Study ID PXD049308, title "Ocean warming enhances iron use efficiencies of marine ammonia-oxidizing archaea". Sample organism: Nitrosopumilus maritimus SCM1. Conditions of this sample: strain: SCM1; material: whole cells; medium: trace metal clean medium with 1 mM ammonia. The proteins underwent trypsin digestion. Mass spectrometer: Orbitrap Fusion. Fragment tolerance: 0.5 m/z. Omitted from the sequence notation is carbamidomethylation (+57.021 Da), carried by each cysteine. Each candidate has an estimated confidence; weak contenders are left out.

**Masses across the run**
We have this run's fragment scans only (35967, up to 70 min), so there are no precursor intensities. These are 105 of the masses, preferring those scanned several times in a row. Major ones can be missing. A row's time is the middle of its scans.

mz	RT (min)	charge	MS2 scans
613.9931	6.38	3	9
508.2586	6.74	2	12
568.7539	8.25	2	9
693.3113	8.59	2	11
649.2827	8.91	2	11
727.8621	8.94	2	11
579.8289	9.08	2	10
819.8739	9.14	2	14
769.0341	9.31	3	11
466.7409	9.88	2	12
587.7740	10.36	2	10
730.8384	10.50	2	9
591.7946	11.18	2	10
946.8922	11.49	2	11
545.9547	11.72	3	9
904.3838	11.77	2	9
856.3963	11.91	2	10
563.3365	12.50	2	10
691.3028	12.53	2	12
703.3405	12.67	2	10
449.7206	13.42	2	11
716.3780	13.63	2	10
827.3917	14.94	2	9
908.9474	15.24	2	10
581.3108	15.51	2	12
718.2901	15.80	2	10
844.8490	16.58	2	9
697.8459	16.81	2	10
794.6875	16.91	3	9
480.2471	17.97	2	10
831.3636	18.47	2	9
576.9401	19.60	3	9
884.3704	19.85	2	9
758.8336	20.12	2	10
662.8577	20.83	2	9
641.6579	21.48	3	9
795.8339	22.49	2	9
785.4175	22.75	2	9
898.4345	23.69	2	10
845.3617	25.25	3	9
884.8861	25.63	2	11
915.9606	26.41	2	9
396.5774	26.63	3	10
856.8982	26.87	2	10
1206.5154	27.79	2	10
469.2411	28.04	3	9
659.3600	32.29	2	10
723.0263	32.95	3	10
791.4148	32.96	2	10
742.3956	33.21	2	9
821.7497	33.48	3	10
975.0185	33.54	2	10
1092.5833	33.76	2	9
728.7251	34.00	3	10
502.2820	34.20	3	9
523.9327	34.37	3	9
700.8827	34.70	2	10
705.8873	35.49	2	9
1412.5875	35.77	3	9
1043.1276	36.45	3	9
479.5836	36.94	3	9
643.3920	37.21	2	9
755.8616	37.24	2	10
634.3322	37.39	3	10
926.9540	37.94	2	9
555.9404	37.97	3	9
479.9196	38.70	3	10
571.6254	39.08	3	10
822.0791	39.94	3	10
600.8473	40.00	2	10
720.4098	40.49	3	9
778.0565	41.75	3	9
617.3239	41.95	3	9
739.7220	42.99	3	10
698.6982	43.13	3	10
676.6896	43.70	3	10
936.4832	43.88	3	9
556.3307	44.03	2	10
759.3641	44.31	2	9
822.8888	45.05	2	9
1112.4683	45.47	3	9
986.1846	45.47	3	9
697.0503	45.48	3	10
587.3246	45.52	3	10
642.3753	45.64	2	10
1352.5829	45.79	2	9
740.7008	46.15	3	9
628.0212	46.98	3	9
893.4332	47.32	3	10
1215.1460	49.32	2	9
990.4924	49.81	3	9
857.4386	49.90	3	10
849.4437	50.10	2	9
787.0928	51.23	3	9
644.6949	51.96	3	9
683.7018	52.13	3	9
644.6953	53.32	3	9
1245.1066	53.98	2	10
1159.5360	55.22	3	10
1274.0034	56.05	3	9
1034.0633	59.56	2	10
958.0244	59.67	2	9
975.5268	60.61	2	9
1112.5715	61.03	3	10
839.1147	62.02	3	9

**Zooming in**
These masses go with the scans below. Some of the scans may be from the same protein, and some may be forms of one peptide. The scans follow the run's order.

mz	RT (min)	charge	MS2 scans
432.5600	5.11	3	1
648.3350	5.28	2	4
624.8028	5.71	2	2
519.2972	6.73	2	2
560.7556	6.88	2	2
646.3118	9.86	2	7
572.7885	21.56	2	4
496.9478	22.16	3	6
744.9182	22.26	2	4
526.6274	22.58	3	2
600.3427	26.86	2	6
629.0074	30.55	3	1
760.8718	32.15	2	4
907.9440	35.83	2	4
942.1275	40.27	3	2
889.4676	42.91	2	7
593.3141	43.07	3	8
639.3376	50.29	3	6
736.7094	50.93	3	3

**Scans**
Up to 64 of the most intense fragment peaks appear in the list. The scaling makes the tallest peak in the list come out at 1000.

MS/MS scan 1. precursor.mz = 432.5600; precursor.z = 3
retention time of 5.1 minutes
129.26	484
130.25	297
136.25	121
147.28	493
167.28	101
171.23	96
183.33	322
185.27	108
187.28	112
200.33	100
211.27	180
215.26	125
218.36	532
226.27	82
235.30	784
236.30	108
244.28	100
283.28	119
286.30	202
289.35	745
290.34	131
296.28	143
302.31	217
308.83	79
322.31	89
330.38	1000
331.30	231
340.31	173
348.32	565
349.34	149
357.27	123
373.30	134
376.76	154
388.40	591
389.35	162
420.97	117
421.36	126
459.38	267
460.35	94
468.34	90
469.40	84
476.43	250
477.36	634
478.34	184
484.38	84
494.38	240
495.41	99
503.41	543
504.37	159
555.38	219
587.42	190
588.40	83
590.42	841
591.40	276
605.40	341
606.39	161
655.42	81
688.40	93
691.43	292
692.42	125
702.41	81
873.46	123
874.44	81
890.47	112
Suggested sequence: HPIEQTSDVAAK (confident, 99%)
From: Myo-inositol-1-phosphate synthase (Nmar_0649, A9A3B6)
Ions assigned: 590.42 (y6+); 235.30 (b2+); 289.35 (y3+); 477.36 (b4+); 388.40 (y4+); 348.32 (b3+); 503.41 (y5+); 218.36 (y2+); 147.28 (y1+); 129.26 (y1-H2O+); 605.40 (b5+); 691.43 (y7+); 591.40 (y6+ isotope); 459.38 (b4-H2O+); 587.42 (b5-H2O+); 478.34 (b4+ isotope); 389.35 (y4+ isotope); 606.39 (b5+ isotope); 692.42 (y7+ isotope); 890.47 (b8-H2O+); 460.35 (b4-H2O+ isotope)

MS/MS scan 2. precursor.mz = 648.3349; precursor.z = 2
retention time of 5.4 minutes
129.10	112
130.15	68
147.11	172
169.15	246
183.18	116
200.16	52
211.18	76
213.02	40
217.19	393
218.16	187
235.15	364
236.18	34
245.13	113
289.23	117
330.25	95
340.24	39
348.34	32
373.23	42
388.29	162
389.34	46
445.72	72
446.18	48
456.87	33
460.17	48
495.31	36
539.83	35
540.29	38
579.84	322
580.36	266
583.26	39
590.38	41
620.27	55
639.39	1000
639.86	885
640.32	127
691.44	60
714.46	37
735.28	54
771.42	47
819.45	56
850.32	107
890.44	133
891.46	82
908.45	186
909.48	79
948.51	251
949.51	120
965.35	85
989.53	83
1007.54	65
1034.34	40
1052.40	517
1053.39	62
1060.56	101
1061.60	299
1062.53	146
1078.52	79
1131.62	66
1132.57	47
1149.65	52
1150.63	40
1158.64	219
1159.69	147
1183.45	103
The same neutral mass as scan 1, in a different charge state and at about the same time. Recurring here: scan 1's b2+, b3+, y1+, y2+, y3+, y4+, y6+ and y7+.
Suggested sequence: HPIEQTSDVAAK (confident, 99%)
From: Myo-inositol-1-phosphate synthase (Nmar_0649, A9A3B6)
Ions assigned: 639.39 (p-H2O++); 217.19 (b2-H2O+); 235.15 (b2+); 579.84 (y11++); 1061.60 (y10+); 948.51 (y9+); 1158.64 (y11+); 218.16 (y2+); 908.45 (b8+); 147.11 (y1+); 388.29 (y4+); 1159.69 (y11+ isotope); 1062.53 (y10+ isotope); 890.44 (b8-H2O+); 949.51 (y9+ isotope); 289.23 (y3+); 129.10 (y1-H2O+); 1060.56 (b10-H2O+); 330.25 (b3-H2O+); 989.53 (b9-H2O+); 909.48 (b8+ isotope); 1078.52 (b10+); 1131.62 (b11-H2O+); 1007.54 (b9+); 691.44 (y7+); 819.45 (y8+); 200.16 (y2-H2O+); 1149.65 (b11+); 389.34 (y4+ isotope); 590.38 (y6+); 1150.63 (b11+ isotope); 539.83 (b10++); 348.34 (b3+)

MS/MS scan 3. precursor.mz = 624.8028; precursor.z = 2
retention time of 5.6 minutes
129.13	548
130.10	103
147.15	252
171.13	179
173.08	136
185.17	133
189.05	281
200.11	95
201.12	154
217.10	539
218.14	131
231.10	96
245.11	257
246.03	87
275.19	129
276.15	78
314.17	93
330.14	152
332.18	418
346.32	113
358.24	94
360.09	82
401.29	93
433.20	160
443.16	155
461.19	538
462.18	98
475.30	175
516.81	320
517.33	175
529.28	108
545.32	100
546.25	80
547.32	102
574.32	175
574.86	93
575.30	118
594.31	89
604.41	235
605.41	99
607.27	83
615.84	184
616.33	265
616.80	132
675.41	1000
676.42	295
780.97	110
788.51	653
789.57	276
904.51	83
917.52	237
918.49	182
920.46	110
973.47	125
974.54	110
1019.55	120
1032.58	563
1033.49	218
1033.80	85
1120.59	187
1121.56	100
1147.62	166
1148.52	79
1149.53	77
Suggested sequence: TDDEIAEEAKK (confident, 99%)
From: Myo-inositol-1-phosphate synthase (Nmar_0649, A9A3B6)
Ions assigned: 675.41 (y6+); 788.51 (y7+); 1032.58 (y9+); 129.13 (y1-H2O+); 217.10 (b2+); 461.19 (b4+); 332.18 (b3+); 516.81 (y9++); 676.42 (y6+ isotope); 189.05 (a2+); 789.57 (y7+ isotope); 147.15 (y1+); 917.52 (y8+); 604.41 (y5+); 1033.49 (y9+ isotope); 615.84 (p-H2O++); 475.30 (y4+); 574.32 (b5+); 1147.62 (y10+); 433.20 (a4+); 443.16 (b4-H2O+); 275.19 (y2+); 346.32 (y3+); 605.41 (y5+ isotope); 462.18 (b4+ isotope); 314.17 (b3-H2O+); 1148.52 (y10+ isotope)

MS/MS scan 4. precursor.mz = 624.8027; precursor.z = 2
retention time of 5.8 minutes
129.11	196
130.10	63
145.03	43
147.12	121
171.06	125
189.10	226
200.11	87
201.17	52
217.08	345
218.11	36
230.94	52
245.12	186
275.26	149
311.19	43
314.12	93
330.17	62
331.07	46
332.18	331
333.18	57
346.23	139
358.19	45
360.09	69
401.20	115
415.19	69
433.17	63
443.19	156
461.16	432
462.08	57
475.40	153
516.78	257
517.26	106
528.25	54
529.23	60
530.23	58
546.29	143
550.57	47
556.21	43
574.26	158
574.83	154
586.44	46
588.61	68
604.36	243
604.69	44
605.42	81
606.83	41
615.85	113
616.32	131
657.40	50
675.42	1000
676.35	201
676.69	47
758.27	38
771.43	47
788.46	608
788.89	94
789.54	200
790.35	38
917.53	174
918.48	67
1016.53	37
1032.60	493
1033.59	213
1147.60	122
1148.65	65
The same precursor as scan 3 and at about the same time. Recurring here: that scan's y4+, y5+, y6+, y7+, y8+, y9+, y9++ and y10+.
Suggested sequence: TDDEIAEEAKK (confident, 99%)
From: Myo-inositol-1-phosphate synthase (Nmar_0649, A9A3B6)
Ions assigned: 675.42 (y6+); 788.46 (y7+); 1032.60 (y9+); 461.16 (b4+); 217.08 (b2+); 332.18 (b3+); 516.78 (y9++); 604.36 (y5+); 189.10 (a2+); 1033.59 (y9+ isotope); 676.35 (y6+ isotope); 129.11 (y1-H2O+); 917.53 (y8+); 574.26 (b5+); 443.19 (b4-H2O+); 475.40 (y4+); 275.26 (y2+); 546.29 (a5+); 346.23 (y3+); 1147.60 (y10+); 147.12 (y1+); 615.85 (p-H2O++); 314.12 (b3-H2O+); 200.11 (b2-NH3+); 918.48 (y8+ isotope); 1148.65 (y10+ isotope); 433.17 (a4+); 462.08 (b4+ isotope); 657.40 (y6-H2O+); 771.43 (y7-NH3+); 586.44 (y5-H2O+); 556.21 (b5-H2O+)

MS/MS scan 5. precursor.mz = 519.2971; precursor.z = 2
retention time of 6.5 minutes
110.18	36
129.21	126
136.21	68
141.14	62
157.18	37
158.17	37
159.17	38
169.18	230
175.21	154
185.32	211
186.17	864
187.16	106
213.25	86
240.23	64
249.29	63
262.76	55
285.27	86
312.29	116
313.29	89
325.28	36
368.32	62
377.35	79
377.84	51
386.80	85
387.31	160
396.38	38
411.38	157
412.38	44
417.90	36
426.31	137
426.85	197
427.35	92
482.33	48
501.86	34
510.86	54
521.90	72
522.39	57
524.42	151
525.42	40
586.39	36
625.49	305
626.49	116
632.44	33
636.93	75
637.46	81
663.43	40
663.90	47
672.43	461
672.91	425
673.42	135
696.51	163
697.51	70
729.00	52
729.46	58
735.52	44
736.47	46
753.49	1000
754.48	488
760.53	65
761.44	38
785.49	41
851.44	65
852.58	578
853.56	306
Suggested sequence: GQVGATIVHR (confident, 99%)
From: Myo-inositol-1-phosphate synthase (Nmar_0649, A9A3B6)
Ions assigned: 753.49 (y7+); 186.17 (b2+); 852.58 (y8+); 754.48 (y7+ isotope); 853.56 (y8+ isotope); 625.49 (y5+); 169.18 (b2-NH3+); 426.85 (y8++); 696.51 (y6+); 411.38 (y3+); 175.21 (y1+); 524.42 (y4+); 626.49 (y5+ isotope); 312.29 (y2+); 285.27 (b3+); 377.35 (y7++); 697.51 (y6+ isotope); 736.47 (y7-NH3+); 412.38 (y3+ isotope); 735.52 (y7-H2O+); 525.42 (y4+ isotope); 157.18 (y1-H2O+); 325.28 (b4-NH3+); 110.18 (imm H)

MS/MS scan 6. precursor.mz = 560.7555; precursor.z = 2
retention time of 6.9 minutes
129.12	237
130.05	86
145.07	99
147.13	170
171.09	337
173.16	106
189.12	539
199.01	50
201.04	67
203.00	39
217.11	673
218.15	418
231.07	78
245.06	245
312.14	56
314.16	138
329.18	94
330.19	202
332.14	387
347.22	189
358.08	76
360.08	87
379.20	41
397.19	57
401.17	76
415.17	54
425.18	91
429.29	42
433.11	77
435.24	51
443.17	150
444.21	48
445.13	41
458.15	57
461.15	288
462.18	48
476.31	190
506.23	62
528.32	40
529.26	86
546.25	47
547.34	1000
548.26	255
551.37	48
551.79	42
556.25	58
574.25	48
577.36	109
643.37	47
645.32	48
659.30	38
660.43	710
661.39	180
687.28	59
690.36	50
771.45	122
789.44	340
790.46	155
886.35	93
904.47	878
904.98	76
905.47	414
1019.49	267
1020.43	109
Relative to scan 4, this peptide measures about 128.09 Da lighter. Recurring here: scan 4's b2+, b3+, b4+, b5+ and y1+. Moved by the same mass: that scan's y4+ to 347.22 (y3+ here), y5+ to 476.31 (y4+ here), y6+ to 547.34 (y5+ here), y7+ to 660.43 (y6+ here), y8+ to 789.44 (y7+ here).
Suggested sequence: TDDEIAEEAK (confident, 99%)
From: Myo-inositol-1-phosphate synthase (Nmar_0649, A9A3B6)
Ions assigned: 547.34 (y5+); 904.47 (y8+); 660.43 (y6+); 217.11 (b2+); 189.12 (a2+); 332.14 (b3+); 789.44 (y7+); 461.15 (b4+); 1019.49 (y9+); 548.26 (y5+ isotope); 129.12 (y1-H2O+); 330.19 (y3-NH3+); 476.31 (y4+); 347.22 (y3+); 661.39 (y6+ isotope); 147.13 (y1+); 790.46 (y7+ isotope); 443.17 (b4-H2O+); 314.16 (b3-H2O+); 771.45 (y7-H2O+); 1020.43 (y9+ isotope); 329.18 (y3-H2O+); 886.35 (y8-H2O+ or b8-NH3+); 529.26 (y5-H2O+); 433.11 (a4+); 556.25 (b5-H2O+); 199.01 (b2-H2O+); 574.25 (b5+); 444.21 (b4-H2O+ isotope); 462.18 (b4+ isotope); 645.32 (b6+); 546.25 (a5+); 643.37 (y6-NH3+); 551.79 (p-H2O++)

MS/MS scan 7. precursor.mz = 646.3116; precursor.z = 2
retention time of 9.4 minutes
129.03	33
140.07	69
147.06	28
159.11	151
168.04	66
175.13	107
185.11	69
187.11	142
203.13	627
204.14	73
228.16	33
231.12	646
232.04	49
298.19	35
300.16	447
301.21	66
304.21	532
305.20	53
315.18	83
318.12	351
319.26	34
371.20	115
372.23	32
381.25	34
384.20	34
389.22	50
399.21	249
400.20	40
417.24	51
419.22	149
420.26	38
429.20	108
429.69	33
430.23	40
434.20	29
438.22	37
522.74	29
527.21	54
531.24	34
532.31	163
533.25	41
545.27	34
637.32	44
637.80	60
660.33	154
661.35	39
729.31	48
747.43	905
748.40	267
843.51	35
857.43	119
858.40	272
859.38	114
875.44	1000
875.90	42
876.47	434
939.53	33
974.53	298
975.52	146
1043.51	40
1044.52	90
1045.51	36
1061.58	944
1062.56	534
Suggested sequence: TESVQSQLDER (confident, 99%)
From: Myo-inositol-1-phosphate synthase (Nmar_0649, A9A3B6)
Ions assigned: 875.44 (y7+); 1061.58 (y9+); 747.43 (y6+); 231.12 (b2+); 203.13 (a2+); 1062.56 (y9+ isotope); 304.21 (y2+); 300.16 (b3-H2O+); 318.12 (b3+); 974.53 (y8+); 858.40 (y7-NH3+); 748.40 (y6+ isotope); 399.21 (b4-H2O+); 532.31 (y4+); 660.33 (y5+); 419.22 (y3+); 975.52 (y8+ isotope); 857.43 (y7-H2O+); 859.38 (y7-NH3+ isotope); 429.20 (y7-H2O++); 175.13 (y1+); 1044.52 (y9-NH3+); 527.21 (b5-H2O+); 417.24 (b4+); 389.22 (a4+); 729.31 (y6-H2O+); 637.32 (p-H2O++); 533.25 (y4+ isotope); 1043.51 (y9-H2O+); 661.35 (y5+ isotope); 420.26 (y3+ isotope); 438.22 (y7++); 1045.51 (y9-NH3+ isotope); 545.27 (b5+)

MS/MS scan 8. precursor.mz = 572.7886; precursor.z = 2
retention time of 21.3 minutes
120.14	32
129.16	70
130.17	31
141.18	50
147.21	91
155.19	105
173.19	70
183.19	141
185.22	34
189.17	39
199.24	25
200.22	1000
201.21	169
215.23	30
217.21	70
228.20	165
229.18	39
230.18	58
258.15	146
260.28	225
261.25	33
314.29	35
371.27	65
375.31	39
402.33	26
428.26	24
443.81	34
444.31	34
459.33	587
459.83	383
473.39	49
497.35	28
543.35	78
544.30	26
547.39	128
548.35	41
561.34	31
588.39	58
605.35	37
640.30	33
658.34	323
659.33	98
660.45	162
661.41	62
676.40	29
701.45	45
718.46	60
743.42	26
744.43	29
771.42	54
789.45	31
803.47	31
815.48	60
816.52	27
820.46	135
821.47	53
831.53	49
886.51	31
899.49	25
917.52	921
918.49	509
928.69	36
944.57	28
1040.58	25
Suggested sequence: NIPCIGDDIK (confident, 99%)
From: Myo-inositol-1-phosphate synthase (Nmar_0649, A9A3B6)
Ions assigned: 200.22 (a2+); 917.52 (y8+); 459.33 (y8++); 918.49 (y8+ isotope); 260.28 (y2+); 228.20 (b2+); 660.45 (y6+); 820.46 (y7+); 547.39 (y5+); 147.21 (y1+); 129.16 (y1-H2O+); 661.41 (y6+ isotope); 821.47 (y7+ isotope); 473.39 (y4-NH3+); 548.35 (y5+ isotope); 375.31 (y3+); 803.47 (y7-NH3+); 899.49 (y8-H2O+)

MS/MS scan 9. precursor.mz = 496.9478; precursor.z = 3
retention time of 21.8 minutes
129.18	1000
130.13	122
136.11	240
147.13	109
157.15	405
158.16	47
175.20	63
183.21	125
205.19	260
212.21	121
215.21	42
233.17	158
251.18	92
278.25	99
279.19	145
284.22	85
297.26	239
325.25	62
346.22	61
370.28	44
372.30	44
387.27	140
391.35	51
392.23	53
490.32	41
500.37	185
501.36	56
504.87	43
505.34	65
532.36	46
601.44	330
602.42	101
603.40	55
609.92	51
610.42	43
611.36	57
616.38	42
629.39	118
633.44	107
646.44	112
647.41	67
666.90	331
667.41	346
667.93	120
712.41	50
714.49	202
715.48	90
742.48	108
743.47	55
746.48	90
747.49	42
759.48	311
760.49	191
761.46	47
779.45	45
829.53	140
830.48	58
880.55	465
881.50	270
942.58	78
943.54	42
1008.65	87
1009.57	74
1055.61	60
Suggested sequence: GVGGPIKPASAYLMK (confident, 99%)
From: Myo-inositol-1-phosphate synthase (Nmar_0649, A9A3B6)
Ions assigned: 129.18 (a2+ or y1-H2O+); 880.55 (y8+); 157.15 (b2+); 666.90 (y13++); 759.48 (b9-H2O+); 881.50 (y8+ isotope); 136.11 (imm Y); 760.49 (b9-H2O+ isotope); 629.39 (y12-H2O++); 147.13 (y1+); 278.25 (y2+); 1008.65 (y9+); 392.23 (y7++); 391.35 (y3+); 609.92 (y11++); 712.41 (y6+); 504.87 (y9++)

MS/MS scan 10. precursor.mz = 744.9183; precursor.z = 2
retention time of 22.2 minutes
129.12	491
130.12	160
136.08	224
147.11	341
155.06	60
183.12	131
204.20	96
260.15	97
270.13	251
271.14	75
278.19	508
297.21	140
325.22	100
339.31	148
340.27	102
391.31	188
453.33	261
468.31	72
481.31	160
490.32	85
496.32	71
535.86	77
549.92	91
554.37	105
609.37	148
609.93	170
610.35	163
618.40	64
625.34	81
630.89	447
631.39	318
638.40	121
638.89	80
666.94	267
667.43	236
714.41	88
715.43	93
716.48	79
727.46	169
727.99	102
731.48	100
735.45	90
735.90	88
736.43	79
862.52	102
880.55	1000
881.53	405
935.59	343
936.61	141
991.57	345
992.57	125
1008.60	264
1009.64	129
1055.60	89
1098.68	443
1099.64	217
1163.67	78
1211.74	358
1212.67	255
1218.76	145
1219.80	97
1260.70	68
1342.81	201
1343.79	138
The same neutral mass as scan 9, at another charge and at about the same time. The peaks in common include that scan's y1+, y2+, y3+, y8+, y9+, y11++ and y13++.
Suggested sequence: GVGGPIKPASAYLMK (confident, 99%)
From: Myo-inositol-1-phosphate synthase (Nmar_0649, A9A3B6)
Ions assigned: 880.55 (y8+); 278.19 (y2+); 129.12 (a2+); 1098.68 (b12+); 881.53 (y8+ isotope); 1211.74 (b13+); 991.57 (y9-NH3+); 935.59 (b11+); 147.11 (y1+); 666.94 (y13++); 1008.60 (y9+); 453.33 (a6+); 1212.67 (b13+ isotope); 136.08 (imm Y); 1099.64 (b12+ isotope); 1342.81 (b14+); 391.31 (y3+); 609.93 (y11++); 481.31 (b6+); 609.37 (b7+); 1218.76 (y11+); 936.61 (b11+ isotope); 1343.79 (b14+ isotope); 1009.64 (y9+ isotope); 992.57 (y9-NH3+ isotope); 638.40 (y12++); 554.37 (y4+); 862.52 (y8-H2O+); 260.15 (y2-H2O+); 1219.80 (y11+ isotope); 549.92 (b12++); 735.90 (p-H2O++); 625.34 (y5+); 468.31 (b11++)

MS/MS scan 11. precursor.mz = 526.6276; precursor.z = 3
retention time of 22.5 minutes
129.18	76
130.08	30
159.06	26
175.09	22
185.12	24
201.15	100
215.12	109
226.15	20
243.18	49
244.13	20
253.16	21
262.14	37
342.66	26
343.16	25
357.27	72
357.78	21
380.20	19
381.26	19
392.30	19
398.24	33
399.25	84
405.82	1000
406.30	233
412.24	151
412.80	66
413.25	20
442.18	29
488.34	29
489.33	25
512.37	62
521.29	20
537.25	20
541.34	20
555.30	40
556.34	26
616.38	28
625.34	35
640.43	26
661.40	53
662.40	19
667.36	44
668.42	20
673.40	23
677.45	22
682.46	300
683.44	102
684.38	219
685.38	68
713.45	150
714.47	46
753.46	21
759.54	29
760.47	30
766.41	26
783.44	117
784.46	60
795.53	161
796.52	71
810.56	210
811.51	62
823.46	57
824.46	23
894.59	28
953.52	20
Suggested sequence: KNPSQEVIGIIHDK (confident, 99%)
From: Myo-inositol-1-phosphate synthase (Nmar_0649, A9A3B6)
Ions assigned: 682.46 (y6+); 684.38 (b6+); 795.53 (y7+); 783.44 (b7+); 215.12 (a2+); 683.44 (y6+ isotope); 399.25 (y3+); 129.18 (y1-H2O+); 796.52 (y7+ isotope); 685.38 (b6+ isotope); 784.46 (b7+ isotope); 243.18 (b2+); 667.36 (b6-NH3+); 555.30 (b5+); 262.14 (y2+); 625.34 (y5+); 398.24 (y7++); 894.59 (y8+); 766.41 (b7-NH3+); 226.15 (b2-NH3+); 953.52 (b9+)

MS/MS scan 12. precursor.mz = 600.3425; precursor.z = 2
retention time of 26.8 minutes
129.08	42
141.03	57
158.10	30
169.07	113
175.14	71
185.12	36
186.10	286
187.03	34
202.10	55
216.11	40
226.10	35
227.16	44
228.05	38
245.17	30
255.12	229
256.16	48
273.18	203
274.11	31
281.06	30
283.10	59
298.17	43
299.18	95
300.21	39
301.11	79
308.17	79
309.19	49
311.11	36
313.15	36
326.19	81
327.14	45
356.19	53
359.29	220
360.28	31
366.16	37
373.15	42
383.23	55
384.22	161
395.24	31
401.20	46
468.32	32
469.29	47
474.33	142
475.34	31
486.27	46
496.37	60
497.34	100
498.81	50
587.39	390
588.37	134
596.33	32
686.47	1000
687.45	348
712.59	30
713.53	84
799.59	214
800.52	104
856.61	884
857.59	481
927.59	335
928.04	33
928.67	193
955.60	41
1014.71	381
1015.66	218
Suggested sequence: ANSAGIVIDAIR (confident, 99%)
From: Myo-inositol-1-phosphate synthase (Nmar_0649, A9A3B6)
Ions assigned: 686.47 (y6+); 856.61 (y8+); 857.59 (y8+ isotope); 587.39 (y5+); 1014.71 (y10+); 687.45 (y6+ isotope); 927.59 (y9+); 186.10 (b2+); 255.12 (b3-H2O+); 359.29 (y3+); 1015.66 (y10+ isotope); 799.59 (y7+); 273.18 (b3+); 384.22 (b5-NH3+); 474.33 (y4+); 588.37 (y5+ isotope); 169.07 (b2-NH3+); 800.52 (y7+ isotope); 497.34 (b6-NH3+); 326.19 (b4-H2O+); 175.14 (y1+); 496.37 (b6-H2O+); 383.23 (b5-H2O+); 486.27 (a6+); 401.20 (b5+); 373.15 (a5+); 596.33 (b7-NH3+); 360.28 (y3+ isotope); 475.34 (y4+ isotope); 245.17 (a3+)

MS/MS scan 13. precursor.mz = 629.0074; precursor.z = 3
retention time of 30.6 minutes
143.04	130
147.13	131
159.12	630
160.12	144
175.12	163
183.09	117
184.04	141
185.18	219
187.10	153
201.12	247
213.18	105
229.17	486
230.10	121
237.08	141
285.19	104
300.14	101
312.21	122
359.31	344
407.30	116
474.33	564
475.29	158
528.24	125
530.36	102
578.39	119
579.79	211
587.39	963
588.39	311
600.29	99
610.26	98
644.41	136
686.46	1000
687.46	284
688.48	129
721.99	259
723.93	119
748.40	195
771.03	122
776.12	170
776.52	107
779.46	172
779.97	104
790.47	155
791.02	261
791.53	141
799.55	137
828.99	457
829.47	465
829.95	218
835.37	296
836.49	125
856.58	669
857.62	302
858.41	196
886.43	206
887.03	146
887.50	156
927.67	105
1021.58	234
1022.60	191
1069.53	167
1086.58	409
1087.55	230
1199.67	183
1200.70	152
Compared with scan 12, this peptide measures about 685.33 Da heavier. Shared peaks include that scan's y1+, y3+, y4+, y5+, y6+, y7+, y8+ and y9+. Moved by the same mass: that scan's b5+ to 1086.58 (b11+ here).
Suggested sequence: LDVDDKANSAGIVIDAIR (confident, 99%)
From: Myo-inositol-1-phosphate synthase (Nmar_0649, A9A3B6)
Ions assigned: 686.46 (y6+); 587.39 (y5+); 856.58 (y8+); 474.33 (y4+); 229.17 (b2+); 828.99 (y16++); 1086.58 (b11+); 359.31 (y3+); 588.39 (y5+ isotope); 857.62 (y8+ isotope); 687.46 (y6+ isotope); 721.99 (y14++); 201.12 (a2+); 1087.55 (b11+ isotope); 886.43 (y17++); 1199.67 (b12+ or y12+); 779.46 (y15++); 175.12 (y1+); 475.29 (y4+ isotope); 790.47 (b16-H2O++); 799.55 (y7+); 927.67 (y9+); 600.29 (b12++ or y12++)

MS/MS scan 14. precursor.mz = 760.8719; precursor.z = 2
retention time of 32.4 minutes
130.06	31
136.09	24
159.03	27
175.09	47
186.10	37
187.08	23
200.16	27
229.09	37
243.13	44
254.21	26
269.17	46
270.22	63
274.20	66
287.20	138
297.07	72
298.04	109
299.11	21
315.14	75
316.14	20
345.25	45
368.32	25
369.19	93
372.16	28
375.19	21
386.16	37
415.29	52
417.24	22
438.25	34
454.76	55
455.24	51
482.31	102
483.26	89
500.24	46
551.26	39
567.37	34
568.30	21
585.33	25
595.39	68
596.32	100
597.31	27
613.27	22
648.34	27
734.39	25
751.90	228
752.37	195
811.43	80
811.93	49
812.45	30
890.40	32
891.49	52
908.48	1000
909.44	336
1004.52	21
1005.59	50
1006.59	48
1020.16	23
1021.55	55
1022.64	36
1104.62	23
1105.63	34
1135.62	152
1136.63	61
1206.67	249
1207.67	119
Suggested sequence: QWANIPYNMEVR (confident, 99%)
From: Myo-inositol-1-phosphate synthase (Nmar_0649, A9A3B6)
Ions assigned: 908.48 (y7+); 909.44 (y7+ isotope); 1206.67 (y10+); 751.90 (p-H2O++); 1135.62 (y9+); 287.20 (a2+); 1207.67 (y10+ isotope); 298.04 (b2-NH3+); 482.31 (b4-H2O+); 596.32 (b5-NH3+); 369.19 (b3-NH3+); 811.43 (y6+); 315.14 (b2+); 595.39 (b5-H2O+); 274.20 (y2+); 1136.63 (y9+ isotope); 454.76 (y7++); 1021.55 (y8+); 891.49 (y7-NH3+); 175.09 (y1+); 500.24 (b4+); 1022.64 (y8+ isotope); 890.40 (y7-H2O+); 648.34 (y5+); 597.31 (b5-NH3+ isotope); 368.32 (b3-H2O+); 585.33 (a5+); 136.09 (imm Y); 613.27 (b5+); 1004.52 (y8-NH3+)

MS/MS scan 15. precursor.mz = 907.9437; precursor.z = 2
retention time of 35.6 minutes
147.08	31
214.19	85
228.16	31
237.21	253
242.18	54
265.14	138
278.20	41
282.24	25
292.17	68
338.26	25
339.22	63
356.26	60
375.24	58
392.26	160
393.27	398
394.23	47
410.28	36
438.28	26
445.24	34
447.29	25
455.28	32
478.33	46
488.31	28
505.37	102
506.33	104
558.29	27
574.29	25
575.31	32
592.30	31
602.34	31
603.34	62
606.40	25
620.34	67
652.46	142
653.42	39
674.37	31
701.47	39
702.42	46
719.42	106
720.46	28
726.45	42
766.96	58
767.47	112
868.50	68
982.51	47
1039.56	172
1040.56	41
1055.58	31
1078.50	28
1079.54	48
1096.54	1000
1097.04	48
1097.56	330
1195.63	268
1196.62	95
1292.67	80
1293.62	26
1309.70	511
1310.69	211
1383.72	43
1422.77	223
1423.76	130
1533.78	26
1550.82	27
Suggested sequence: TYQINVGGNTDFLNMK (confident, 99%)
From: Myo-inositol-1-phosphate synthase (Nmar_0649, A9A3B6)
Ions assigned: 1096.54 (y10+); 1309.70 (y12+); 393.27 (b3+); 1195.63 (y11+); 237.21 (a2+); 1422.77 (y13+); 1310.69 (b12+); 1039.56 (y9+); 392.26 (y3+); 652.46 (y5+); 265.14 (b2+); 1423.76 (b13+); 767.47 (y6+); 719.42 (b6+); 506.33 (b4+); 505.37 (y4+); 1196.62 (y11+ isotope); 868.50 (y7+); 620.34 (b5+); 603.34 (b5-NH3+); 766.96 (y14-H2O++); 1079.54 (y10-NH3+); 982.51 (y8+); 394.23 (b3+ isotope); 478.33 (a4+); 702.42 (b6-NH3+); 278.20 (y2+); 1040.56 (y9+ isotope); 653.42 (y5+ isotope); 701.47 (b6-H2O+); 147.08 (y1+); 602.34 (b5-H2O+); 592.30 (a5+); 1078.50 (y10-H2O+); 720.46 (b6+ isotope); 1550.82 (y14+); 1533.78 (y14-NH3+)

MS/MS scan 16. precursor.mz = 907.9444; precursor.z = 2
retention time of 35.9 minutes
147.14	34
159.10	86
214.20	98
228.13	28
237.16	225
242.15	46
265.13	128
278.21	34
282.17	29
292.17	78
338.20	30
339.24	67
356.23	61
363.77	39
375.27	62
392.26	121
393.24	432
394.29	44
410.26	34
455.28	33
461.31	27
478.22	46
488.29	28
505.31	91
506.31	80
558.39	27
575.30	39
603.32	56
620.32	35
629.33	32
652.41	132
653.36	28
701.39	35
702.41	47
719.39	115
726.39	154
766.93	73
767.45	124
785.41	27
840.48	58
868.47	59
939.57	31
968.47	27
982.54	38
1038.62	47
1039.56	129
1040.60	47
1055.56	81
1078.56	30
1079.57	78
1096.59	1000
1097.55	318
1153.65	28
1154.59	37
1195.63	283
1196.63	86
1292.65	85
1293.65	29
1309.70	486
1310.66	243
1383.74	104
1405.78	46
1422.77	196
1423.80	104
The same precursor as scan 15 and at about the same time. Shared peaks include that scan's y6+, y7+, y8+, y9+, y10+, y11+, y12+ and y13+.
Suggested sequence: TYQINVGGNTDFLNMK (confident, 99%)
From: Myo-inositol-1-phosphate synthase (Nmar_0649, A9A3B6)
Ions assigned: 1096.59 (y10+); 1309.70 (y12+); 393.24 (b3+); 1097.55 (y10+ isotope); 1195.63 (y11+); 237.16 (a2+); 1422.77 (y13+); 652.41 (y5+); 1039.56 (y9+); 265.13 (b2+); 767.45 (y6+); 392.26 (y3+); 719.39 (b6+); 505.31 (y4+); 1196.63 (y11+ isotope); 1292.65 (b12-H2O+ or y12-NH3+); 506.31 (b4+); 1079.57 (y10-NH3+); 868.47 (y7+); 603.32 (b5-NH3+); 1040.60 (y9+ isotope); 702.41 (b6-NH3+); 394.29 (b3+ isotope); 982.54 (y8+); 701.39 (b6-H2O+); 620.32 (b5+); 147.14 (y1+); 278.21 (y2+); 1078.56 (y10-H2O+); 653.36 (y5+ isotope)

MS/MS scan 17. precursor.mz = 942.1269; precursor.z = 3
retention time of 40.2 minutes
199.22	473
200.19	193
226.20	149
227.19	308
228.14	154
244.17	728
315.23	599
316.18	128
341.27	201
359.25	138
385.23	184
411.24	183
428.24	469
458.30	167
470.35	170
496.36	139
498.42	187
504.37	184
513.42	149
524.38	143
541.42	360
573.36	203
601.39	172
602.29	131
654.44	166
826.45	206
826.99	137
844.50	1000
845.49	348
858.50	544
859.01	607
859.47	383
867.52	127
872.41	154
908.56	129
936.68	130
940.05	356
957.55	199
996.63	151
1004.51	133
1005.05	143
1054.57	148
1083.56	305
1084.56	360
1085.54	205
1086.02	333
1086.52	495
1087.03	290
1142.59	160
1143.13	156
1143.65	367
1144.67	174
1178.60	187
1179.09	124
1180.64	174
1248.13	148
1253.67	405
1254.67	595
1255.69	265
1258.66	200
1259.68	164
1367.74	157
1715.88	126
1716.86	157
Suggested sequence: LINEAIYEYPNM[+15.9949]VDWIPKDEMPK (confident, 99%)
From: Myo-inositol-1-phosphate synthase (Nmar_0649, A9A3B6)
Ions assigned: 844.50 (y7+); 244.17 (y2+); 858.50 (y14++); 199.22 (a2+); 1143.65 (y9+); 541.42 (b5+); 940.05 (y15++); 845.49 (y7+ isotope); 1086.02 (y17++); 227.19 (b2+); 826.45 (y7-H2O+); 341.27 (b3+); 1258.66 (y10+); 957.55 (y8+); 504.37 (y4+); 1144.67 (y9+ isotope); 601.39 (y5-H2O+); 470.35 (b4+); 654.44 (b6+); 1259.68 (y10+ isotope); 1142.59 (y18++); 1716.86 (y14+ isotope); 226.20 (y2-H2O+); 524.38 (b5-NH3+); 1004.51 (y16++); 1715.88 (y14+)

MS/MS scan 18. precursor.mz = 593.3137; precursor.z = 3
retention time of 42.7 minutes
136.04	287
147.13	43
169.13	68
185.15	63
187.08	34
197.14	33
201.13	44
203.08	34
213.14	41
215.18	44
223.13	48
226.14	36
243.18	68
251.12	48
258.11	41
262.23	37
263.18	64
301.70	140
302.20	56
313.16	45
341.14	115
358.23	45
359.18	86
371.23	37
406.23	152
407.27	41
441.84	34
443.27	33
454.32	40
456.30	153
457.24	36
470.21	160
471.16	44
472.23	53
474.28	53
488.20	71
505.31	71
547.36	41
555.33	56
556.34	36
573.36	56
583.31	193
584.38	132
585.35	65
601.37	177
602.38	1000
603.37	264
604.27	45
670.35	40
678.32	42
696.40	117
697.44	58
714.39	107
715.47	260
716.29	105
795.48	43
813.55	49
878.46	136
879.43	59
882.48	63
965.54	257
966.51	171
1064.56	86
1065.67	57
Suggested sequence: ETGAEIIVSYLPVGSDK (confident, 99%)
From: Myo-inositol-1-phosphate synthase (Nmar_0649, A9A3B6)
Ions assigned: 602.38 (y6+); 136.04 (imm Y); 603.37 (y6+ isotope); 715.47 (y7+); 965.54 (y9+); 583.31 (b6-H2O+); 601.37 (b6+); 966.51 (y9+ isotope); 470.21 (b5-H2O+); 406.23 (y4+); 878.46 (y8+); 696.40 (b7-H2O+); 341.14 (b4-H2O+); 714.39 (b7+); 716.29 (y7+ isotope); 359.18 (b4+); 1064.56 (y10+); 505.31 (y5+); 488.20 (b5+); 882.48 (b9-H2O+); 879.43 (y8+ isotope); 1065.67 (y10+ isotope); 573.36 (a6+); 813.55 (b8+); 471.16 (b5-H2O+ isotope); 147.13 (y1+); 795.48 (b8-H2O+); 213.14 (b2-H2O+); 262.23 (y2+); 203.08 (a2+)

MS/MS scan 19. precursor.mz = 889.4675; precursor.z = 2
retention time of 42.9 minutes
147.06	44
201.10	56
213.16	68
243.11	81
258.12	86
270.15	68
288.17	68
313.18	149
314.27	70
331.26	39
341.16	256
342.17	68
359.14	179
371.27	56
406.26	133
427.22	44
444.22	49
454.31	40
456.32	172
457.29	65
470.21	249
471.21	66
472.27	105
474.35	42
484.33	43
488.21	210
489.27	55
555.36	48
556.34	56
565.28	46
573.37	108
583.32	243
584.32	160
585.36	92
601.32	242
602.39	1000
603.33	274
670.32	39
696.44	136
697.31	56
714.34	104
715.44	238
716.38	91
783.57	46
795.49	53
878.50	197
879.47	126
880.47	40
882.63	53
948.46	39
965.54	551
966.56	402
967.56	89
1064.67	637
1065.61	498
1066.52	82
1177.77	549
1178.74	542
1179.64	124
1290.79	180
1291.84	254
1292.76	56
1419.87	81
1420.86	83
The same neutral mass as scan 18, at another charge and at about the same time. The peaks in common include that scan's b7+, y1+, y4+, y6+, y7+, y8+, y9+ and y10+.
Suggested sequence: ETGAEIIVSYLPVGSDK (confident, 99%)
From: Myo-inositol-1-phosphate synthase (Nmar_0649, A9A3B6)
Ions assigned: 602.39 (y6+); 1064.67 (y10+); 965.54 (y9+); 1177.77 (y11+); 1065.61 (y10+ isotope); 966.56 (y9+ isotope); 603.33 (y6+ isotope); 341.16 (b4-H2O+); 470.21 (b5-H2O+); 583.32 (b6-H2O+); 601.32 (b6+); 715.44 (y7+); 488.21 (b5+); 878.50 (y8+); 1290.79 (y12+); 359.14 (b4+); 696.44 (b7-H2O+); 406.26 (y4+); 879.47 (y8+ isotope); 573.37 (a6+); 714.34 (b7+); 716.38 (y7+ isotope); 1420.86 (y13+ isotope); 1419.87 (y13+); 270.15 (b3-H2O+); 213.16 (b2-H2O+); 288.17 (b3+); 697.31 (b7-H2O+ isotope); 489.27 (b5+ isotope); 795.49 (b8-H2O+); 882.63 (b9-H2O+); 147.06 (y1+); 474.35 (y9-H2O++); 948.46 (y9-NH3+)

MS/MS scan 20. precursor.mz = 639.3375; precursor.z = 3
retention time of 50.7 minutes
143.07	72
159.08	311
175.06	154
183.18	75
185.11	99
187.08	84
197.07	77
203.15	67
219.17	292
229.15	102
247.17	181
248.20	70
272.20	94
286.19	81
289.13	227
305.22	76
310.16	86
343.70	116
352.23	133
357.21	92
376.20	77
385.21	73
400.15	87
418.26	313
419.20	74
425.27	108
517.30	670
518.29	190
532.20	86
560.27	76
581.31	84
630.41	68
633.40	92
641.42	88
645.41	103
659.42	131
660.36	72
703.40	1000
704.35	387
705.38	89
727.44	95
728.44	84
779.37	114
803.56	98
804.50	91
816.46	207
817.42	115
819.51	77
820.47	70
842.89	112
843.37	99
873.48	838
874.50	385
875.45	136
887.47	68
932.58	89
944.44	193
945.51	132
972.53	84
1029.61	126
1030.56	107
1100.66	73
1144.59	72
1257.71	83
Suggested sequence: VFESPVLDGVGLWVENR (confident, 99%)
From: Myo-inositol-1-phosphate synthase (Nmar_0649, A9A3B6)
Ions assigned: 703.40 (y5+); 873.48 (y7+); 517.30 (y4+); 704.35 (y5+ isotope); 874.50 (y7+ isotope); 418.26 (y3+); 159.08 (imm W); 219.17 (a2+); 289.13 (y2+); 816.46 (y6+); 944.44 (b9+); 518.29 (y4+ isotope); 247.17 (b2+); 175.06 (y1+); 352.23 (y5++); 945.51 (b9+ isotope); 659.42 (b6+); 1029.61 (y9+); 817.42 (y6+ isotope); 229.15 (b2-H2O+); 727.44 (y13++); 272.20 (y2-NH3+); 633.40 (p-H2O+++); 641.42 (b6-H2O+); 972.53 (y8+); 1257.71 (y11+); 376.20 (b3+); 560.27 (b5+); 419.20 (y3+ isotope); 1100.66 (b11+); 660.36 (b6+ isotope); 1144.59 (y10+); 887.47 (b8+)

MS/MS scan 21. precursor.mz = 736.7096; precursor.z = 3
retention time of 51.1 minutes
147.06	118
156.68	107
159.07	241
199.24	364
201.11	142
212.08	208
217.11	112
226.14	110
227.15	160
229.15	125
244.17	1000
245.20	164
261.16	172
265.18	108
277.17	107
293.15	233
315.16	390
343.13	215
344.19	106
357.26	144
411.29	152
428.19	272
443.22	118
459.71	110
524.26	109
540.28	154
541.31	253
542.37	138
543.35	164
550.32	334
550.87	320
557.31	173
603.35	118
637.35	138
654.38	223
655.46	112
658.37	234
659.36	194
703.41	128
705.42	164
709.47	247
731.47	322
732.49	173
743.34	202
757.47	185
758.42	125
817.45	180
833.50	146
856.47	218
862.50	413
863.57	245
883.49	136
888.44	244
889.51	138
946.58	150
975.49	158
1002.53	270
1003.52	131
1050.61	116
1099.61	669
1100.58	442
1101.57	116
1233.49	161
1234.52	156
Compared with scan 17, the neutral mass is about 616.25 Da lighter. The peaks in common include scan 17's b2+, b5+, b6+ and y2+. Shifted by that mass, divided by the ion's charge: scan 17's y14+ to 1099.61 (y9+ here), y14++ to 550.32 (y9++ here).
Suggested sequence: LINEAIYEYPNMVDWIPK (confident, 99%)
From: Myo-inositol-1-phosphate synthase (Nmar_0649, A9A3B6)
Ions assigned: 244.17 (y2+); 1099.61 (y9+); 1100.58 (y9+ isotope); 199.24 (a2+); 550.32 (y9++); 1002.53 (y8+); 541.31 (b5+); 888.44 (y7+); 159.07 (imm W); 658.37 (y5+); 654.38 (b6+); 757.47 (y6+); 817.45 (b7+); 543.35 (y4+); 227.15 (b2+); 946.58 (b8+); 833.50 (b14++); 357.26 (y3+); 637.35 (b6-NH3+); 889.51 (y7+ isotope); 1003.52 (y8+ isotope); 147.06 (y1+); 655.46 (b6+ isotope); 226.14 (y2-H2O+); 524.26 (b5-NH3+)

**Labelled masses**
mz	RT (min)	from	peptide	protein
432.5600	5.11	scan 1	HPIEQTSDVAAK	Myo-inositol-1-phosphate synthase (A9A3B6)
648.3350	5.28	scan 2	HPIEQTSDVAAK	Myo-inositol-1-phosphate synthase (A9A3B6)
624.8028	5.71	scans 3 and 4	TDDEIAEEAKK	Myo-inositol-1-phosphate synthase (A9A3B6)
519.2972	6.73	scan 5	GQVGATIVHR	Myo-inositol-1-phosphate synthase (A9A3B6)
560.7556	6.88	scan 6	TDDEIAEEAK	Myo-inositol-1-phosphate synthase (A9A3B6)
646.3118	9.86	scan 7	TESVQSQLDER	Myo-inositol-1-phosphate synthase (A9A3B6)
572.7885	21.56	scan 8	NIPCIGDDIK	Myo-inositol-1-phosphate synthase (A9A3B6)
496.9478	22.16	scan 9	GVGGPIKPASAYLMK	Myo-inositol-1-phosphate synthase (A9A3B6)
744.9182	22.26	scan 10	GVGGPIKPASAYLMK	Myo-inositol-1-phosphate synthase (A9A3B6)
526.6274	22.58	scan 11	KNPSQEVIGIIHDK	Myo-inositol-1-phosphate synthase (A9A3B6)
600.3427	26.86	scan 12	ANSAGIVIDAIR	Myo-inositol-1-phosphate synthase (A9A3B6)
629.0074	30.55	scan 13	LDVDDKANSAGIVIDAIR	Myo-inositol-1-phosphate synthase (A9A3B6)
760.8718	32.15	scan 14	QWANIPYNMEVR	Myo-inositol-1-phosphate synthase (A9A3B6)
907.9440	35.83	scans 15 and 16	TYQINVGGNTDFLNMK	Myo-inositol-1-phosphate synthase (A9A3B6)
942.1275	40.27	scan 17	LINEAIYEYPNM[+15.9949]VDWIPKDEMPK	Myo-inositol-1-phosphate synthase (A9A3B6)
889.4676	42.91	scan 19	ETGAEIIVSYLPVGSDK	Myo-inositol-1-phosphate synthase (A9A3B6)
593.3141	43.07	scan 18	ETGAEIIVSYLPVGSDK	Myo-inositol-1-phosphate synthase (A9A3B6)
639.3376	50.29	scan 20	VFESPVLDGVGLWVENR	Myo-inositol-1-phosphate synthase (A9A3B6)
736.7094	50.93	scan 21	LINEAIYEYPNMVDWIPK	Myo-inositol-1-phosphate synthase (A9A3B6)

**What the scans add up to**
- Scans 1, 2, 3, 4, 5, 6, 7, 8, 9, 10, 11, 12, 13, 14, 15, 16, 17, 18, 19, 20 and 21: 16 peptides of Myo-inositol-1-phosphate synthase (Nmar_0649, A9A3B6). These scans cover residues 28-41, 66-88, 93-109, 118-128, 132-148, 186-205, 221-236, 249-259, 290-319 and 328-354 of its 364 residues.